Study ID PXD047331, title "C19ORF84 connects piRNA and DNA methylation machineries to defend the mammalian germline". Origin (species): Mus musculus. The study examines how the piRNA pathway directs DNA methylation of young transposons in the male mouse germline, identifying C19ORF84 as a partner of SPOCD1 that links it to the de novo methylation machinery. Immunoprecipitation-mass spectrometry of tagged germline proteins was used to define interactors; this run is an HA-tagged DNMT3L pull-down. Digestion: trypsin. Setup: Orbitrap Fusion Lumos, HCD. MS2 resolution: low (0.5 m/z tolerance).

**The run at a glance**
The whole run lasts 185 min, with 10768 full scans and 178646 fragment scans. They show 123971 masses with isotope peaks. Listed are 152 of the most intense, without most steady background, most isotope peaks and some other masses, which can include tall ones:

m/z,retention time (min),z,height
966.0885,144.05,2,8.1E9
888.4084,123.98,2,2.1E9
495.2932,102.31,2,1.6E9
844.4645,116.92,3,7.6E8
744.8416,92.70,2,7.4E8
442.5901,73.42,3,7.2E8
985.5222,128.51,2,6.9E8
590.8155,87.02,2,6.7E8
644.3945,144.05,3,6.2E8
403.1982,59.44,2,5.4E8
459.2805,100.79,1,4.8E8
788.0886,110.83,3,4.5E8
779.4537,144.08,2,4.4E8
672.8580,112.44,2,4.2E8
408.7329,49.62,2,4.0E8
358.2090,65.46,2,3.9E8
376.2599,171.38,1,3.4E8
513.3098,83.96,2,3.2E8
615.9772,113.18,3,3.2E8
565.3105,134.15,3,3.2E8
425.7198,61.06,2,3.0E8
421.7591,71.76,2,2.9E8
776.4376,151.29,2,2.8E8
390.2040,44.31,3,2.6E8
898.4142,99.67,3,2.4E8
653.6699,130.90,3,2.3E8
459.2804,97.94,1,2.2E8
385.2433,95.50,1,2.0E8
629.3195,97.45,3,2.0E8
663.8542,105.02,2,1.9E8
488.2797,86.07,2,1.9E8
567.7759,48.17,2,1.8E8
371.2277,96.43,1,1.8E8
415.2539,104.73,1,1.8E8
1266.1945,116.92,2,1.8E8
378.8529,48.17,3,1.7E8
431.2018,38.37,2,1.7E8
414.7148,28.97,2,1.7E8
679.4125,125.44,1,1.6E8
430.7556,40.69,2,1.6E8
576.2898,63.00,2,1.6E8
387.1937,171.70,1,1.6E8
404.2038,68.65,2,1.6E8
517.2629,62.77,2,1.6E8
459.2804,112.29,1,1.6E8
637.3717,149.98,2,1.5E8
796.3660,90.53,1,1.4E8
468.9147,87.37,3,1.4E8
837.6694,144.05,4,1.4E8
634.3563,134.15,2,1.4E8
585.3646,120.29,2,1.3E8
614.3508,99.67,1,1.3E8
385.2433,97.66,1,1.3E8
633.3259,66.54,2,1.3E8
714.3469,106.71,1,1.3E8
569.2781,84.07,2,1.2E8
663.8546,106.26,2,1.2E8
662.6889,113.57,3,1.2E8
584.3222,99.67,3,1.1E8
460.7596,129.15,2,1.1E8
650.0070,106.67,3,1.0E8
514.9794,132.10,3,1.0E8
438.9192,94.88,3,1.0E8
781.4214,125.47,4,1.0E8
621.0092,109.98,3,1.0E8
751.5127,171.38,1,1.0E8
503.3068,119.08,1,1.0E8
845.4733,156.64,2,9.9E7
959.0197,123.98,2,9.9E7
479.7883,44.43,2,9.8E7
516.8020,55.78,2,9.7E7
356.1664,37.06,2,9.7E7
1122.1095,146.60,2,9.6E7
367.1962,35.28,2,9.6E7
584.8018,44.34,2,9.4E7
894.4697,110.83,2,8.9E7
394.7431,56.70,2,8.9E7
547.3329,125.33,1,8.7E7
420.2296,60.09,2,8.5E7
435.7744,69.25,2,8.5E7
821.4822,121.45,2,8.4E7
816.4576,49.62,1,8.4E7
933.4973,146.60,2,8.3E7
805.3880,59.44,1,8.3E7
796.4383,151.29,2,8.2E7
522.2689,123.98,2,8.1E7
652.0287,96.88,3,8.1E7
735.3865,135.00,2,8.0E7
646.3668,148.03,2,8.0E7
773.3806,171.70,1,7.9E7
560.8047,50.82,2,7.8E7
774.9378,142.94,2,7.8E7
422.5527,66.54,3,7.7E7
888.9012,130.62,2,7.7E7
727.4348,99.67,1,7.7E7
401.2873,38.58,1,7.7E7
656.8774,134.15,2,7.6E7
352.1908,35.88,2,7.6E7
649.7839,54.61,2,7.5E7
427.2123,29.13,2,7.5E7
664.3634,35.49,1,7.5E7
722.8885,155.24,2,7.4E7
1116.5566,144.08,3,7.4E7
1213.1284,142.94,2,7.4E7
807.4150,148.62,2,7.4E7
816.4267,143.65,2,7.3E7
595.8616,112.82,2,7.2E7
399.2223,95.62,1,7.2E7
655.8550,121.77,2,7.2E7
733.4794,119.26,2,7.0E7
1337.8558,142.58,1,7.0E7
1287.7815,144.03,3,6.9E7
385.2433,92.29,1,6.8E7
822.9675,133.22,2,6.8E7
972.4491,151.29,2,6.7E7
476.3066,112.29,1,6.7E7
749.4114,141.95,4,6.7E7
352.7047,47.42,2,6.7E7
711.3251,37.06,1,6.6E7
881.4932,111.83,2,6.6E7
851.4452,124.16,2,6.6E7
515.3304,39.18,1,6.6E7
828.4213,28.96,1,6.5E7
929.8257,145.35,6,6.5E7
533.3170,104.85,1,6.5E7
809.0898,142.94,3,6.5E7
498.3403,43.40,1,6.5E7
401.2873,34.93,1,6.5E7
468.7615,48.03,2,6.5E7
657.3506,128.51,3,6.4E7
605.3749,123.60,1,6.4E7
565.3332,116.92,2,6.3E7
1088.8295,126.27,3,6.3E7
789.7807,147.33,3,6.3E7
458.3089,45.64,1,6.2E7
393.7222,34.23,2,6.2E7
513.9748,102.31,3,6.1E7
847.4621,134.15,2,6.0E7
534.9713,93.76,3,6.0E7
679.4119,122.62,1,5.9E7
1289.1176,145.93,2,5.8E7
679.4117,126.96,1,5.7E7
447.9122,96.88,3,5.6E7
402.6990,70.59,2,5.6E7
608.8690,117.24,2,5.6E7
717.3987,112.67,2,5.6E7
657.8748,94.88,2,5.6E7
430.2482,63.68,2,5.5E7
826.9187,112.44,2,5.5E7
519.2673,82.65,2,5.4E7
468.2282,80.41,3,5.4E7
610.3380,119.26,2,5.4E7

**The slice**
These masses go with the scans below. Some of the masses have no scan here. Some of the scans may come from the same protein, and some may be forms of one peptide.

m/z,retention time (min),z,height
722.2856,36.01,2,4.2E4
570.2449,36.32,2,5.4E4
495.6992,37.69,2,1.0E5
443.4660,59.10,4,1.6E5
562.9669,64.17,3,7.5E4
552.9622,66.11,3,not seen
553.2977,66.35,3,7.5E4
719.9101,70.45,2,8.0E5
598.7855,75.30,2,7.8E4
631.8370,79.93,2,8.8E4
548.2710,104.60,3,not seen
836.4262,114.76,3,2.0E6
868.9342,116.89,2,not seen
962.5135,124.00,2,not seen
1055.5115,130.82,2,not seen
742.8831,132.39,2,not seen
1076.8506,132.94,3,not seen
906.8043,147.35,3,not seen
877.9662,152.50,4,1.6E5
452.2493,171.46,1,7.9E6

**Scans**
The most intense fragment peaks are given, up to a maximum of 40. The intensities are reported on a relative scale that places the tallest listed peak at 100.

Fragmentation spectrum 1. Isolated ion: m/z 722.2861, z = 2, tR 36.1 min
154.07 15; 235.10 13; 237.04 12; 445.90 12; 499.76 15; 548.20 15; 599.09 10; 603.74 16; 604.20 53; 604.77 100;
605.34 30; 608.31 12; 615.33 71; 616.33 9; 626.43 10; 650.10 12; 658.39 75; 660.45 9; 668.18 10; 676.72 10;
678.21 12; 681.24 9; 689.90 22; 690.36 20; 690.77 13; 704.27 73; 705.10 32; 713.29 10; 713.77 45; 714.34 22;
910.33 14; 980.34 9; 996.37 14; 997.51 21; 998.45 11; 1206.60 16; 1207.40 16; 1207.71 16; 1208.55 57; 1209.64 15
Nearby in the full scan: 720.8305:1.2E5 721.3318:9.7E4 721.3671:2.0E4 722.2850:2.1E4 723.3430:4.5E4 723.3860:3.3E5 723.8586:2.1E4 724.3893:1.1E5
Ions assigned:
y10(2+) or b10(2+): 599.09
p-H2O(2+): 713.77
b8: 980.34
Putative peptide: C(cam)SGC(cam)HSYQESTK
Probability: 60%
Source protein: Ubiquitin carboxyl-terminal hydrolase 22 (Usp22, Q5DU02), if the peptide is right

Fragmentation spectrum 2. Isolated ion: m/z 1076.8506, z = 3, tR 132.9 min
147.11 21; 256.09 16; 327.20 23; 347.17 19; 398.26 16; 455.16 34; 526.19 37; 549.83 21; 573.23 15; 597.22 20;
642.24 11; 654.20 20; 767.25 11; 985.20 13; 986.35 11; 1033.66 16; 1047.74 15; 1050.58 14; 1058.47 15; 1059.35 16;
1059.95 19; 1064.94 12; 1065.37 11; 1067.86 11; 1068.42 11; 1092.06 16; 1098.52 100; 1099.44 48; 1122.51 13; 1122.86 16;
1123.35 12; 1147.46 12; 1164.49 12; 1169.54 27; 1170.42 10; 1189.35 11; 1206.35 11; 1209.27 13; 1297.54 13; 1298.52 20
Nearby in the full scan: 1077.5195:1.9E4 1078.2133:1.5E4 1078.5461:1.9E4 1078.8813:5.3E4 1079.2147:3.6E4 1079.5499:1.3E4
Ions assigned:
b3: 256.09
b4: 327.20
y3: 347.17
b5: 398.26
b6: 455.16
b7: 526.19
y11(2+): 549.83
y5: 573.23
b8: 597.22
b9: 654.20
b10: 767.25
y24-H2O(2+): 1064.94
y11: 1098.52
y11 13C: 1099.44
y25(2+): 1122.86
y12: 1169.54
y12 13C: 1170.42
y14: 1297.54
Putative peptide: (ac)-AAAAAGAAGLM(ox)APASAAC(cam)SSGSAGAAPGSQGVLIGDR
Probability: 90%
Source protein: Cyclin-L2 (Ccnl2, Q9JJA7)

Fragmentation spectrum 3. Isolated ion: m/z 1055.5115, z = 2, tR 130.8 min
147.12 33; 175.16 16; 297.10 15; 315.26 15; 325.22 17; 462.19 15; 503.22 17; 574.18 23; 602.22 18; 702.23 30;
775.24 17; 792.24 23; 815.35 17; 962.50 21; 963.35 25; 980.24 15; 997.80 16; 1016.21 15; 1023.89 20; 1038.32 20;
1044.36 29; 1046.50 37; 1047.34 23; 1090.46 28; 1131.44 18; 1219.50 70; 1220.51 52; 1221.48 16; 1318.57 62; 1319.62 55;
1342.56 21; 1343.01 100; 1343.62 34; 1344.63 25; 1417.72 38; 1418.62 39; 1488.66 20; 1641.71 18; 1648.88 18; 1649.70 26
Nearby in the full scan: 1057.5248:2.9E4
Ions assigned:
y1: 175.16
b3-H2O: 297.10
b3: 315.26
b4: 462.19
y4: 503.22
y5: 574.18
y6: 702.23
b7-NH3: 775.24
b7: 792.24
y7: 815.35
y8: 962.50
p-H2O(2+): 1046.50
y9: 1090.46
b10-NH3: 1131.44
y10: 1219.50
y10 13C: 1220.51
y11: 1318.57
y11 13C: 1319.62
y12: 1417.72
y12 13C: 1418.62
y13: 1488.66
y14: 1648.88
Putative peptide: NTVM(ox)C(cam)AVVEQFLQAEQAR
Probability: 99%
Source protein: E3 ubiquitin/ISG15 ligase TRIM25 (Trim25, Q61510)

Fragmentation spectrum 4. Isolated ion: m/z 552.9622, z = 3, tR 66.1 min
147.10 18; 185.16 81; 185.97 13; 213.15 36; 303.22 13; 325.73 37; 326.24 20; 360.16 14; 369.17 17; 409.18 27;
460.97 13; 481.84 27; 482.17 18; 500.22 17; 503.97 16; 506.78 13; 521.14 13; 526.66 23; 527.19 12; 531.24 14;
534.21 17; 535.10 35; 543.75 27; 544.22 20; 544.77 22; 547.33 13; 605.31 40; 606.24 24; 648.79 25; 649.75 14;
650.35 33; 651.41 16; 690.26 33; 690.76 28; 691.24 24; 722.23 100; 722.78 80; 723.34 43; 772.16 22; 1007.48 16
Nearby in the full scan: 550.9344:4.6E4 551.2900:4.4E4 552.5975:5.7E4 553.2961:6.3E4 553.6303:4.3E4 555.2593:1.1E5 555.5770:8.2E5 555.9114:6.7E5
Ions assigned:
y3(2+): 185.16
y6(2+): 325.73
b7(2+) or a4: 326.24
y3: 369.17
b10(2+): 460.97
y4: 482.17
y10(2+) or b11(2+): 503.97
y16(3+): 534.21
b12-H2O(2+): 543.75
y6: 650.35
b8-H2O: 690.26
b11: 1007.48
Putative peptide: GKPAPAEGDPSPALPPR
Probability: 90%
Source protein: Pro-neuregulin-1, membrane-bound isoform (Nrg1, Q6DR98)

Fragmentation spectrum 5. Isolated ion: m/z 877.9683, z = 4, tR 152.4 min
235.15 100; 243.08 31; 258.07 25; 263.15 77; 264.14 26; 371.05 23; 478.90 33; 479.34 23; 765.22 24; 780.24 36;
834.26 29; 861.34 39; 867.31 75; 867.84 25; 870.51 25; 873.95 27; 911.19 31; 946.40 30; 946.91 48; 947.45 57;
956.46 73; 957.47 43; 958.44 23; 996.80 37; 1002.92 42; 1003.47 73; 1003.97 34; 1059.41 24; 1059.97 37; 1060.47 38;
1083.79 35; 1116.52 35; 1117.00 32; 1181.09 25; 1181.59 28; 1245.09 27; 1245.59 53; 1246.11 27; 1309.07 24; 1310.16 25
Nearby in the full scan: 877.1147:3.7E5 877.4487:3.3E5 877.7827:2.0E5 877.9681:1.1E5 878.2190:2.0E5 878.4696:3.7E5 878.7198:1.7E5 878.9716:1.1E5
Ions assigned:
a2: 235.15
b2: 263.15
y8(2+): 478.90
b6: 780.24
y16(2+): 946.91
y8: 956.46
y8 13C: 957.47
y17(2+): 1002.92
y18(2+): 1059.97
y19(2+): 1116.52
y20(2+): 1181.09
y21(2+): 1245.09
y22(2+): 1309.07
Putative peptide: YVLEQFLQQELLINITEHELVPEHVVM(ox)TK
Probability: 90%
Source protein: DNA-directed RNA polymerases I, II, and III subunit RPABC1 (Polr2e, Q80UW8)

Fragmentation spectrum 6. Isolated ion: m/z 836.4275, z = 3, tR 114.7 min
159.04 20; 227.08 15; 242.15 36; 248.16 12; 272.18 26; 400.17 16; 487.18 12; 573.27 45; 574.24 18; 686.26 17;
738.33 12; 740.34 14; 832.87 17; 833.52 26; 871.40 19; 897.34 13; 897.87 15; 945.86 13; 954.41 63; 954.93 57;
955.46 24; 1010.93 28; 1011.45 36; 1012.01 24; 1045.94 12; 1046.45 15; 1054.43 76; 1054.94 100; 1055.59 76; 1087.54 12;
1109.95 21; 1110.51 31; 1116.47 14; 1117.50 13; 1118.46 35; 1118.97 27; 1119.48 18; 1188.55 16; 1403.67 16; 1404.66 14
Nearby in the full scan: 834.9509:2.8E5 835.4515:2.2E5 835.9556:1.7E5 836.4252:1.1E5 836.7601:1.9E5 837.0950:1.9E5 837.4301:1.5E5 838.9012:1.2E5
Ions assigned:
b2: 159.04
y2: 248.16
b3: 272.18
b4: 400.17
b5: 487.18
y5: 573.27
y5 13C: 574.24
y6 or a7: 686.26
y14(2+): 738.33
y15(2+): 832.87
y8: 871.40
y16(2+): 897.87
y17(2+): 954.41
y18(2+): 1011.45
y19-NH3(2+) or y19-H2O(2+): 1045.94
y19(2+): 1054.94
y10: 1087.54
y20(2+): 1118.46
y11: 1188.55
y13: 1403.67
y13 13C: 1404.66
Putative peptide: SALQSINEW(kyn)ASQTTDGKLPEVTK
Probability: 85%
Source protein: Serpin H1 (Serpinh1, P19324)

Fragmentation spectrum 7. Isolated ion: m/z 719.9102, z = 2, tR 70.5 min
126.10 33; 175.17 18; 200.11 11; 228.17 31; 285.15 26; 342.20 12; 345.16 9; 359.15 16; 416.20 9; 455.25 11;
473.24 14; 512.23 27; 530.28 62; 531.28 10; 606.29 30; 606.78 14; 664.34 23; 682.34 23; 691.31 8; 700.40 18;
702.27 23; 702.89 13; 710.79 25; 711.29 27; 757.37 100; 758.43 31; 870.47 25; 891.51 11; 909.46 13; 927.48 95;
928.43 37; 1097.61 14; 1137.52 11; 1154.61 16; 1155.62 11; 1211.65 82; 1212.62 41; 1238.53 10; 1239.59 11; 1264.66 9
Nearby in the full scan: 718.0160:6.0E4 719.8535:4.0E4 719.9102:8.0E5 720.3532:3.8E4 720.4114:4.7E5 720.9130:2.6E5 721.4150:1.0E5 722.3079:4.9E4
Ions assigned:
y1: 175.17
a2: 200.11
b2: 228.17
y3: 345.16
b4: 455.25
y4: 473.24
y11(2+): 606.29
p-H2O(2+): 710.79
y11: 1211.65
y11 13C: 1212.62
b12: 1264.66
Putative peptide: QVRAADPDLKGLR
Probability: 55%
Source protein: Isoform 2 of Coiled-coil domain-containing protein 162 (Ccdc162, Q0VG85-2), if the peptide is right

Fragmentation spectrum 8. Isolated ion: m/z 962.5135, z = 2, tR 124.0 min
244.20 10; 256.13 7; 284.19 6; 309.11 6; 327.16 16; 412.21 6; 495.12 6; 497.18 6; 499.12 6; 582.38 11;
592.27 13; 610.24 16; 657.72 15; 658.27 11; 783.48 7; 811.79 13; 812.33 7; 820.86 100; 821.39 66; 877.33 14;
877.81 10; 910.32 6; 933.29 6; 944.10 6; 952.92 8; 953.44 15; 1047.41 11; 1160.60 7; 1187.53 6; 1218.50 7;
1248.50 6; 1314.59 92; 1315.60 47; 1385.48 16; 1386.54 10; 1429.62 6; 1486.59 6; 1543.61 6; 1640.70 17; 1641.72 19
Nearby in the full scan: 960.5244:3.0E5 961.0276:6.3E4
Ions assigned:
y2: 244.20
a3: 256.13
b3: 284.19
y4: 412.21
y5: 499.12
a7: 582.38
b7-H2O: 592.27
b7: 610.24
y14(2+): 657.72
y18-H2O(2+): 811.79
y18(2+): 820.86
b10: 877.33
y19(2+): 877.81
p-H2O(2+): 953.44
y11: 1047.41
y12: 1160.60
y14: 1314.59
y14 13C: 1315.60
y15: 1385.48
y15 13C: 1386.54
y16: 1486.59
y17: 1543.61
y18: 1640.70
y18 13C: 1641.72
Putative peptide: GLLPGTAPGLDSAAGFSPAPK
Probability: 99%
Source protein: Cyclin-L2 (Ccnl2, Q9JJA7)

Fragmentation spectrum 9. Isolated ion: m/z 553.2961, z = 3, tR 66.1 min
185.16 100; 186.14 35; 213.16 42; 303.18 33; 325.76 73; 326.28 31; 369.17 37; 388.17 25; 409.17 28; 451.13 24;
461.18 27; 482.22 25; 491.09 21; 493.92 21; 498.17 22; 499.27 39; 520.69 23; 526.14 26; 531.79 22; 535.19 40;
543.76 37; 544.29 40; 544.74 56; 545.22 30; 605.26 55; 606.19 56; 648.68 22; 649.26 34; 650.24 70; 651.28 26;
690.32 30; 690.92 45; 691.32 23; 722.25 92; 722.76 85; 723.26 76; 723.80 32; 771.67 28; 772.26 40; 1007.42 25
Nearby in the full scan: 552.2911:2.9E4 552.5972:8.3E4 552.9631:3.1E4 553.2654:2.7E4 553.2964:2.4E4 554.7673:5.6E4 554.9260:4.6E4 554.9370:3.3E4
Ions assigned:
y3(2+): 185.16
y3: 369.17
y8-NH3(2+) or y8-H2O(2+): 409.17
b5: 451.13
b10(2+): 461.18
y4: 482.22
y6: 650.24
b8-H2O: 690.32
b11: 1007.42
Putative peptide: GKPAPAEGDPSPALPPR selected as M+1
Probability: 90%
Source protein: Pro-neuregulin-1, membrane-bound isoform (Nrg1, Q6DR98)

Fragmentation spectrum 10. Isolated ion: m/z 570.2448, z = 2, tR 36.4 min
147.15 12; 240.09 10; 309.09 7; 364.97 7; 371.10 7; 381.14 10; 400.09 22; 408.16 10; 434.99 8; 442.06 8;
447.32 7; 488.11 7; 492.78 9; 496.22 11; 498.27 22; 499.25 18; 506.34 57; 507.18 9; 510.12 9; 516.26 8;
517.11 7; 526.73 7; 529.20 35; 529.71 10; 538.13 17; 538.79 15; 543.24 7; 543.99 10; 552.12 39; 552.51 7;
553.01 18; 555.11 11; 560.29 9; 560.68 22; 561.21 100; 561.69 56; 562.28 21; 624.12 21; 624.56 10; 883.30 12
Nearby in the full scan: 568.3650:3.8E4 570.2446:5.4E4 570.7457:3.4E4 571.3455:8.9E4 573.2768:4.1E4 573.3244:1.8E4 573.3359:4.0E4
Ions assigned:
y1: 147.15
b2-NH3: 240.09
y3: 381.14
b3-NH3: 400.09
y7(2+): 442.06
a4: 488.11
y4: 496.22
b4-H2O: 498.27
y8(2+): 506.34
b4: 516.26
p-H2O(2+): 561.21
y5: 624.12
y7: 883.30
Putative peptide: QQC(cam)VQDSM(ox)K
Probability: 99%
Source protein: E3 ubiquitin/ISG15 ligase TRIM25 (Trim25, Q61510)

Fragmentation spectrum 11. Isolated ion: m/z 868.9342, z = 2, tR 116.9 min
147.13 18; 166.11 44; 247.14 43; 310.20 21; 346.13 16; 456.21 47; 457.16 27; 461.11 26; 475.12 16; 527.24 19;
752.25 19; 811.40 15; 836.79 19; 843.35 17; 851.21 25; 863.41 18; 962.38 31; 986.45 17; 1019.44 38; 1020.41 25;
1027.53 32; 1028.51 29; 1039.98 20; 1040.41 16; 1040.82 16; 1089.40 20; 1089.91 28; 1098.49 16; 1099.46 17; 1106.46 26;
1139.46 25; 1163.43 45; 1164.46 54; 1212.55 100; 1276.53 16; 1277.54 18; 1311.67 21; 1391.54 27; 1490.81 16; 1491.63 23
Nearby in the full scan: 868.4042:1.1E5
Ions assigned:
b2: 247.14
b3: 346.13
b4: 461.11
y6: 752.25
y8: 962.38
y9: 1019.44
y9 13C: 1020.41
y10-NH3: 1089.40
y10: 1106.46
y11: 1163.43
y12: 1276.53
y13: 1391.54
y14: 1490.81
Putative peptide: VM(ox)VDLGSGPLTLM(ox)TDR
Probability: 99%
Source protein: Laminin subunit alpha-1 (Lama1, P19137)

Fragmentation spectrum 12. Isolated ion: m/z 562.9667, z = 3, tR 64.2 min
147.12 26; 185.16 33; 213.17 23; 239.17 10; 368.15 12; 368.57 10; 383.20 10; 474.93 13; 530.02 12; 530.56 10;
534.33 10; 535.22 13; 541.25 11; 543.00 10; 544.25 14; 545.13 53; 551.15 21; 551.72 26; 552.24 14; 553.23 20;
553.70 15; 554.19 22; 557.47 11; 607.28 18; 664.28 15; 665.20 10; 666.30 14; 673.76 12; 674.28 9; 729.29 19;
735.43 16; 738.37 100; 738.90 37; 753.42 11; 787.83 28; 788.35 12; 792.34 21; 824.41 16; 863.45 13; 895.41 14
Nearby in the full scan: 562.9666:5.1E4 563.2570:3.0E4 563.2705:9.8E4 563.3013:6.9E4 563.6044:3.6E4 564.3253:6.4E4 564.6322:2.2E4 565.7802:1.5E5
Ions assigned:
y1: 147.12
b5(2+): 213.17
b8-H2O(2+): 368.15
b6-H2O: 535.22
y15(3+): 544.25
y4: 551.15
b6: 553.23
y5: 664.28
b7: 666.30
y13-H2O(2+) or b8-H2O: 735.43
b8: 753.42
y6: 792.34
b9: 824.41
y7: 863.45
b10: 895.41
Putative peptide: GAAKPQLSAAQLQM(ox)EK
Probability: 99%
Source protein: Homeobox protein Hox-D10 (Hoxd10, P28359)

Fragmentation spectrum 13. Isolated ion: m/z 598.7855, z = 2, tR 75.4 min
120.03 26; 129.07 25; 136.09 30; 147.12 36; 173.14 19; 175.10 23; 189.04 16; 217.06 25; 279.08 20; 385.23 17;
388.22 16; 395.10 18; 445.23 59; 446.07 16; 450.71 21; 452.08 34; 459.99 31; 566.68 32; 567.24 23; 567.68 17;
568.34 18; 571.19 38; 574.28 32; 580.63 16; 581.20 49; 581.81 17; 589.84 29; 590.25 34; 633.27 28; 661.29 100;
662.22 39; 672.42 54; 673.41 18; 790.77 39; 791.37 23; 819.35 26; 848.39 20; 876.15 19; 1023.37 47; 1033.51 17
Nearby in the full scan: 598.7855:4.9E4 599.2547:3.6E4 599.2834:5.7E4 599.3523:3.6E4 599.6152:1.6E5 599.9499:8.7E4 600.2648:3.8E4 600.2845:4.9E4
Ions assigned:
y1: 175.10
b2: 279.08
y3: 385.23
y8-H2O(2+): 450.71
y8(2+): 459.99
y5: 571.19
p-H2O(2+): 589.84
y6: 672.42
y6 13C: 673.41
y7: 819.35
y9: 1033.51
Putative peptide: YDVM(ox)TGEPIR
Probability: 99%
Source protein: Long-chain fatty acid transport protein 3 (Slc27a3, O88561)

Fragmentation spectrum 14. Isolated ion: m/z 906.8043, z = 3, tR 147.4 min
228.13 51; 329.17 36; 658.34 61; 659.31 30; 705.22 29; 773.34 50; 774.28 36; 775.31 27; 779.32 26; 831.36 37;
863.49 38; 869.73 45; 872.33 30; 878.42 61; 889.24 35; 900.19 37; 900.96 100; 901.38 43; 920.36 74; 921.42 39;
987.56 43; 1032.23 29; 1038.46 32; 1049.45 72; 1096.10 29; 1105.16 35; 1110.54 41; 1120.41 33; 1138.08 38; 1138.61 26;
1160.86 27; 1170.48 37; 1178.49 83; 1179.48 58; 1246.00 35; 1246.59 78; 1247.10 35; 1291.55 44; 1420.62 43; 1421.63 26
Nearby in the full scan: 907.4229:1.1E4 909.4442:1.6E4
Ions assigned:
b2: 228.13
b3: 329.17
y6: 658.34
y6 13C: 659.31
b13-H2O(2+): 705.22
y7: 773.34
y14(2+) or y22(3+): 831.36
b16(2+): 900.19
p-H2O(3+): 900.96
y8: 920.36
y8 13C: 921.42
y18(2+): 1038.46
y9: 1049.45
b11: 1170.48
y10: 1178.49
y10 13C: 1179.48
y22(2+): 1246.59
y11: 1291.55
y12: 1420.62
y12 13C: 1421.63
Putative peptide: LNTAEDAKDVIKEIEEFDGLEALR
Probability: 99%
Source protein: Ran GTPase-activating protein 1 (Rangap1, P46061)

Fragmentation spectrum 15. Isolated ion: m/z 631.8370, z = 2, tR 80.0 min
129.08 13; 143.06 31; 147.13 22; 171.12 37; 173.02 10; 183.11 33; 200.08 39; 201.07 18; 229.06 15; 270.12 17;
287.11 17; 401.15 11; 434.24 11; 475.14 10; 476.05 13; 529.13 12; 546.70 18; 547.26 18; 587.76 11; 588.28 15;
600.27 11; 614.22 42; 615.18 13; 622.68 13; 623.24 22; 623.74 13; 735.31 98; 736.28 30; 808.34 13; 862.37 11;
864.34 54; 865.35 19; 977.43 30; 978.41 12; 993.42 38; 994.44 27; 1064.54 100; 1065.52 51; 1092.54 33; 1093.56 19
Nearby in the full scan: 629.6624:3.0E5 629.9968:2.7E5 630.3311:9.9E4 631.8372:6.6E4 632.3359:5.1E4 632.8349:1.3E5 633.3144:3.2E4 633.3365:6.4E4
Ions assigned:
y1-H2O: 129.08
a2: 143.06
y1: 147.13
b2: 171.12
b3: 270.12
y9(2+): 546.70
y5: 588.28
p-H2O(2+): 622.68
p-NH3(2+): 623.74
y6: 735.31
y6 13C: 736.28
a8: 862.37
y7: 864.34
y7 13C: 865.35
y8: 993.42
y8 13C: 994.44
y9: 1092.54
y9 13C: 1093.56
Putative peptide: AVVEEM(ox)QSLLK
Probability: 99%
Source protein: Transducin beta-like protein 2 (Tbl2, Q9R099)

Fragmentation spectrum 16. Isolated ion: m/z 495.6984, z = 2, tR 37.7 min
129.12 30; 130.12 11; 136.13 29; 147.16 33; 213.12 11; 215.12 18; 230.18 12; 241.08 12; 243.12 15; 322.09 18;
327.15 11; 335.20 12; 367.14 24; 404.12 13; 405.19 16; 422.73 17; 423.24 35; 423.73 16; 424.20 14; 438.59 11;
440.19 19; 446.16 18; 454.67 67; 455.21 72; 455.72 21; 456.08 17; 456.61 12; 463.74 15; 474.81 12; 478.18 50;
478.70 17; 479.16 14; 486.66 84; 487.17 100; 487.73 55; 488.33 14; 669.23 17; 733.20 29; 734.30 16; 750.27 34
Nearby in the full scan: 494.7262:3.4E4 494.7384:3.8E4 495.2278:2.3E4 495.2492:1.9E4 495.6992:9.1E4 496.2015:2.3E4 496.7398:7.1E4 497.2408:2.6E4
Ions assigned:
y1-H2O: 129.12
imm. Y: 136.13
y1: 147.16
a2: 230.18
b2-NH3: 241.08
y5(2+): 367.14
b3-NH3: 404.12
y3-H2O: 405.19
y3: 423.24
p-H2O(2+): 487.17
y5: 733.20
y5 13C: 734.30
Putative peptide: QEYM(ox)EM(ox)K
Probability: 90%
Source protein: E3 ubiquitin/ISG15 ligase TRIM25 (Trim25, Q61510)

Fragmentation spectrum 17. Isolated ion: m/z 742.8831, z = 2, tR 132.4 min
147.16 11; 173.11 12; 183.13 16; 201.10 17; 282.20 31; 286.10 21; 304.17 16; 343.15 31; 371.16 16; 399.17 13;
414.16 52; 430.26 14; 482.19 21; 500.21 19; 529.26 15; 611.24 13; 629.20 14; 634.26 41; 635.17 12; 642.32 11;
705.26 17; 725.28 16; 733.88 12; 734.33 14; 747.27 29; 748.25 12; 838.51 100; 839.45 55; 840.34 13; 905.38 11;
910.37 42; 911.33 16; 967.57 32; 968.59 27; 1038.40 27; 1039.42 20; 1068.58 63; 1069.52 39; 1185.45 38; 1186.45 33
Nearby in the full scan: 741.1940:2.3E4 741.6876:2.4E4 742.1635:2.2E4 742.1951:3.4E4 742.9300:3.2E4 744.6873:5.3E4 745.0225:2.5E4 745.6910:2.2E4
Ions assigned:
a2: 173.11
b2-H2O: 183.13
b2: 201.10
b3-H2O: 282.20
y5: 634.26
y5 13C: 635.17
p-H2O(2+): 733.88
y6: 747.27
y6 13C: 748.25
y7: 910.37
y7 13C: 911.33
y8: 1038.40
y8 13C: 1039.42
y9: 1185.45
y9 13C: 1186.45
Putative peptide: VTVFQYIGELC(cam)R
Probability: 99%
Source protein: Long-chain fatty acid transport protein 3 (Slc27a3, O88561) (or a close relative)

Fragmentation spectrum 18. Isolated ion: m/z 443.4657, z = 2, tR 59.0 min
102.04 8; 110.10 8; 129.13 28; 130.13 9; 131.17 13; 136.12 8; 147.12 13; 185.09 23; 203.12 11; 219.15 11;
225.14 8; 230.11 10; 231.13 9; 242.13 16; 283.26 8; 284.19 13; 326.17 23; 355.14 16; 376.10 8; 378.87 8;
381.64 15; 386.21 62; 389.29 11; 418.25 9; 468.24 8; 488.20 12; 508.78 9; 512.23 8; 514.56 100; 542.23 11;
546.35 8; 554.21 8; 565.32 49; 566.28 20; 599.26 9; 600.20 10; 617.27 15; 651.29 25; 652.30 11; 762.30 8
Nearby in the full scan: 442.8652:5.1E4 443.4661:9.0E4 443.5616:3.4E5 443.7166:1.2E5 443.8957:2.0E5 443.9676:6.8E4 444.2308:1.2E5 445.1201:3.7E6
Ions assigned: none made
Putative peptide: unassigned

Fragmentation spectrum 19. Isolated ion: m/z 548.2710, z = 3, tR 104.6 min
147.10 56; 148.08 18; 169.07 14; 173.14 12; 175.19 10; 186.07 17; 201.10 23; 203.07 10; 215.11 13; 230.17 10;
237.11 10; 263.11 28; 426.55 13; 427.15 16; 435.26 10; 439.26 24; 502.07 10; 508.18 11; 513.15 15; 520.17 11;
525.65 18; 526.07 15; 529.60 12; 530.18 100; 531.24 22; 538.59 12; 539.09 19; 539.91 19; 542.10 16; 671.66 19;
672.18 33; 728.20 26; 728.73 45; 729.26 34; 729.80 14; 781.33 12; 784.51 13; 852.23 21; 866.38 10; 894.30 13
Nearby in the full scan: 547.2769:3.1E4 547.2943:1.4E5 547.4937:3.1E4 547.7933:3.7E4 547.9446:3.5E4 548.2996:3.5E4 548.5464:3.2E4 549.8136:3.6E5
Ions assigned:
y1: 147.10
b2-NH3: 169.07
y3(2+): 175.19
b2: 186.07
b10(2+): 539.91
y6: 728.20
y13(2+) or b7: 729.26
Putative peptide: QGLLAVFDAYDTSDK
Probability: 90%
Source protein: Laminin subunit alpha-1 (Lama1, P19137)

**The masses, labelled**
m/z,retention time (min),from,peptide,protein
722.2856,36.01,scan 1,C(cam)SGC(cam)HSYQESTK (uncertain),"Usp22, if the peptide is right"
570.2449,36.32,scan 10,QQC(cam)VQDSM(ox)K,Trim25
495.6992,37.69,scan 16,QEYM(ox)EM(ox)K,Trim25
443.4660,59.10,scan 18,not assigned,-
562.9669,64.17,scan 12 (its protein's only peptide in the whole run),GAAKPQLSAAQLQM(ox)EK,Hoxd10 (rests on one peptide)
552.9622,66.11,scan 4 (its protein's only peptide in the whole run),GKPAPAEGDPSPALPPR,Nrg1 (rests on one peptide)
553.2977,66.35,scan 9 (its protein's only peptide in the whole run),GKPAPAEGDPSPALPPR selected as M+1,Nrg1 (rests on one peptide)
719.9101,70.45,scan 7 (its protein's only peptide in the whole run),QVRAADPDLKGLR (uncertain),"Ccdc162, if the peptide is right (rests on one peptide)"
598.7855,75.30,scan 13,YDVM(ox)TGEPIR,Slc27a3
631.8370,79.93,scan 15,AVVEEM(ox)QSLLK,Tbl2
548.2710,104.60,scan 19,QGLLAVFDAYDTSDK,Lama1
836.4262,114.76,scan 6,SALQSINEW(kyn)ASQTTDGKLPEVTK,Serpinh1
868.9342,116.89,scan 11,VM(ox)VDLGSGPLTLM(ox)TDR,Lama1
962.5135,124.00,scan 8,GLLPGTAPGLDSAAGFSPAPK,Ccnl2
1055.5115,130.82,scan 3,NTVM(ox)C(cam)AVVEQFLQAEQAR,Trim25
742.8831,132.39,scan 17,VTVFQYIGELC(cam)R,Slc27a3 (or a close relative)
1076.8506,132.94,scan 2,(ac)-AAAAAGAAGLM(ox)APASAAC(cam)SSGSAGAAPGSQGVLIGDR,Ccnl2
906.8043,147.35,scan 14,LNTAEDAKDVIKEIEEFDGLEALR,Rangap1
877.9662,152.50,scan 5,YVLEQFLQQELLINITEHELVPEHVVM(ox)TK,Polr2e
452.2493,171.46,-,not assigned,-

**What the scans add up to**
- Scans 2 and 8: 2 peptides of Cyclin-L2 (Ccnl2, Q9JJA7). These scans cover residues 2-38 and 312-332 of its 518 residues.
- Scans 3, 10 and 16: 3 peptides of E3 ubiquitin/ISG15 ligase TRIM25 (Trim25, Q61510). These scans cover residues 66-83, 226-234 and 242-248 of its 634 residues.
- Scans 11 and 19: 2 peptides of Laminin subunit alpha-1 (Lama1, P19137). These scans cover residues 2372-2387 and 2405-2419 of its 3083 residues.
- Scans 13 and 17: 2 peptides of Long-chain fatty acid transport protein 3 (Slc27a3, O88561). These scans cover residues 353-364 and 446-455 of its 667 residues. 1 of the peptides could also come from a close relative.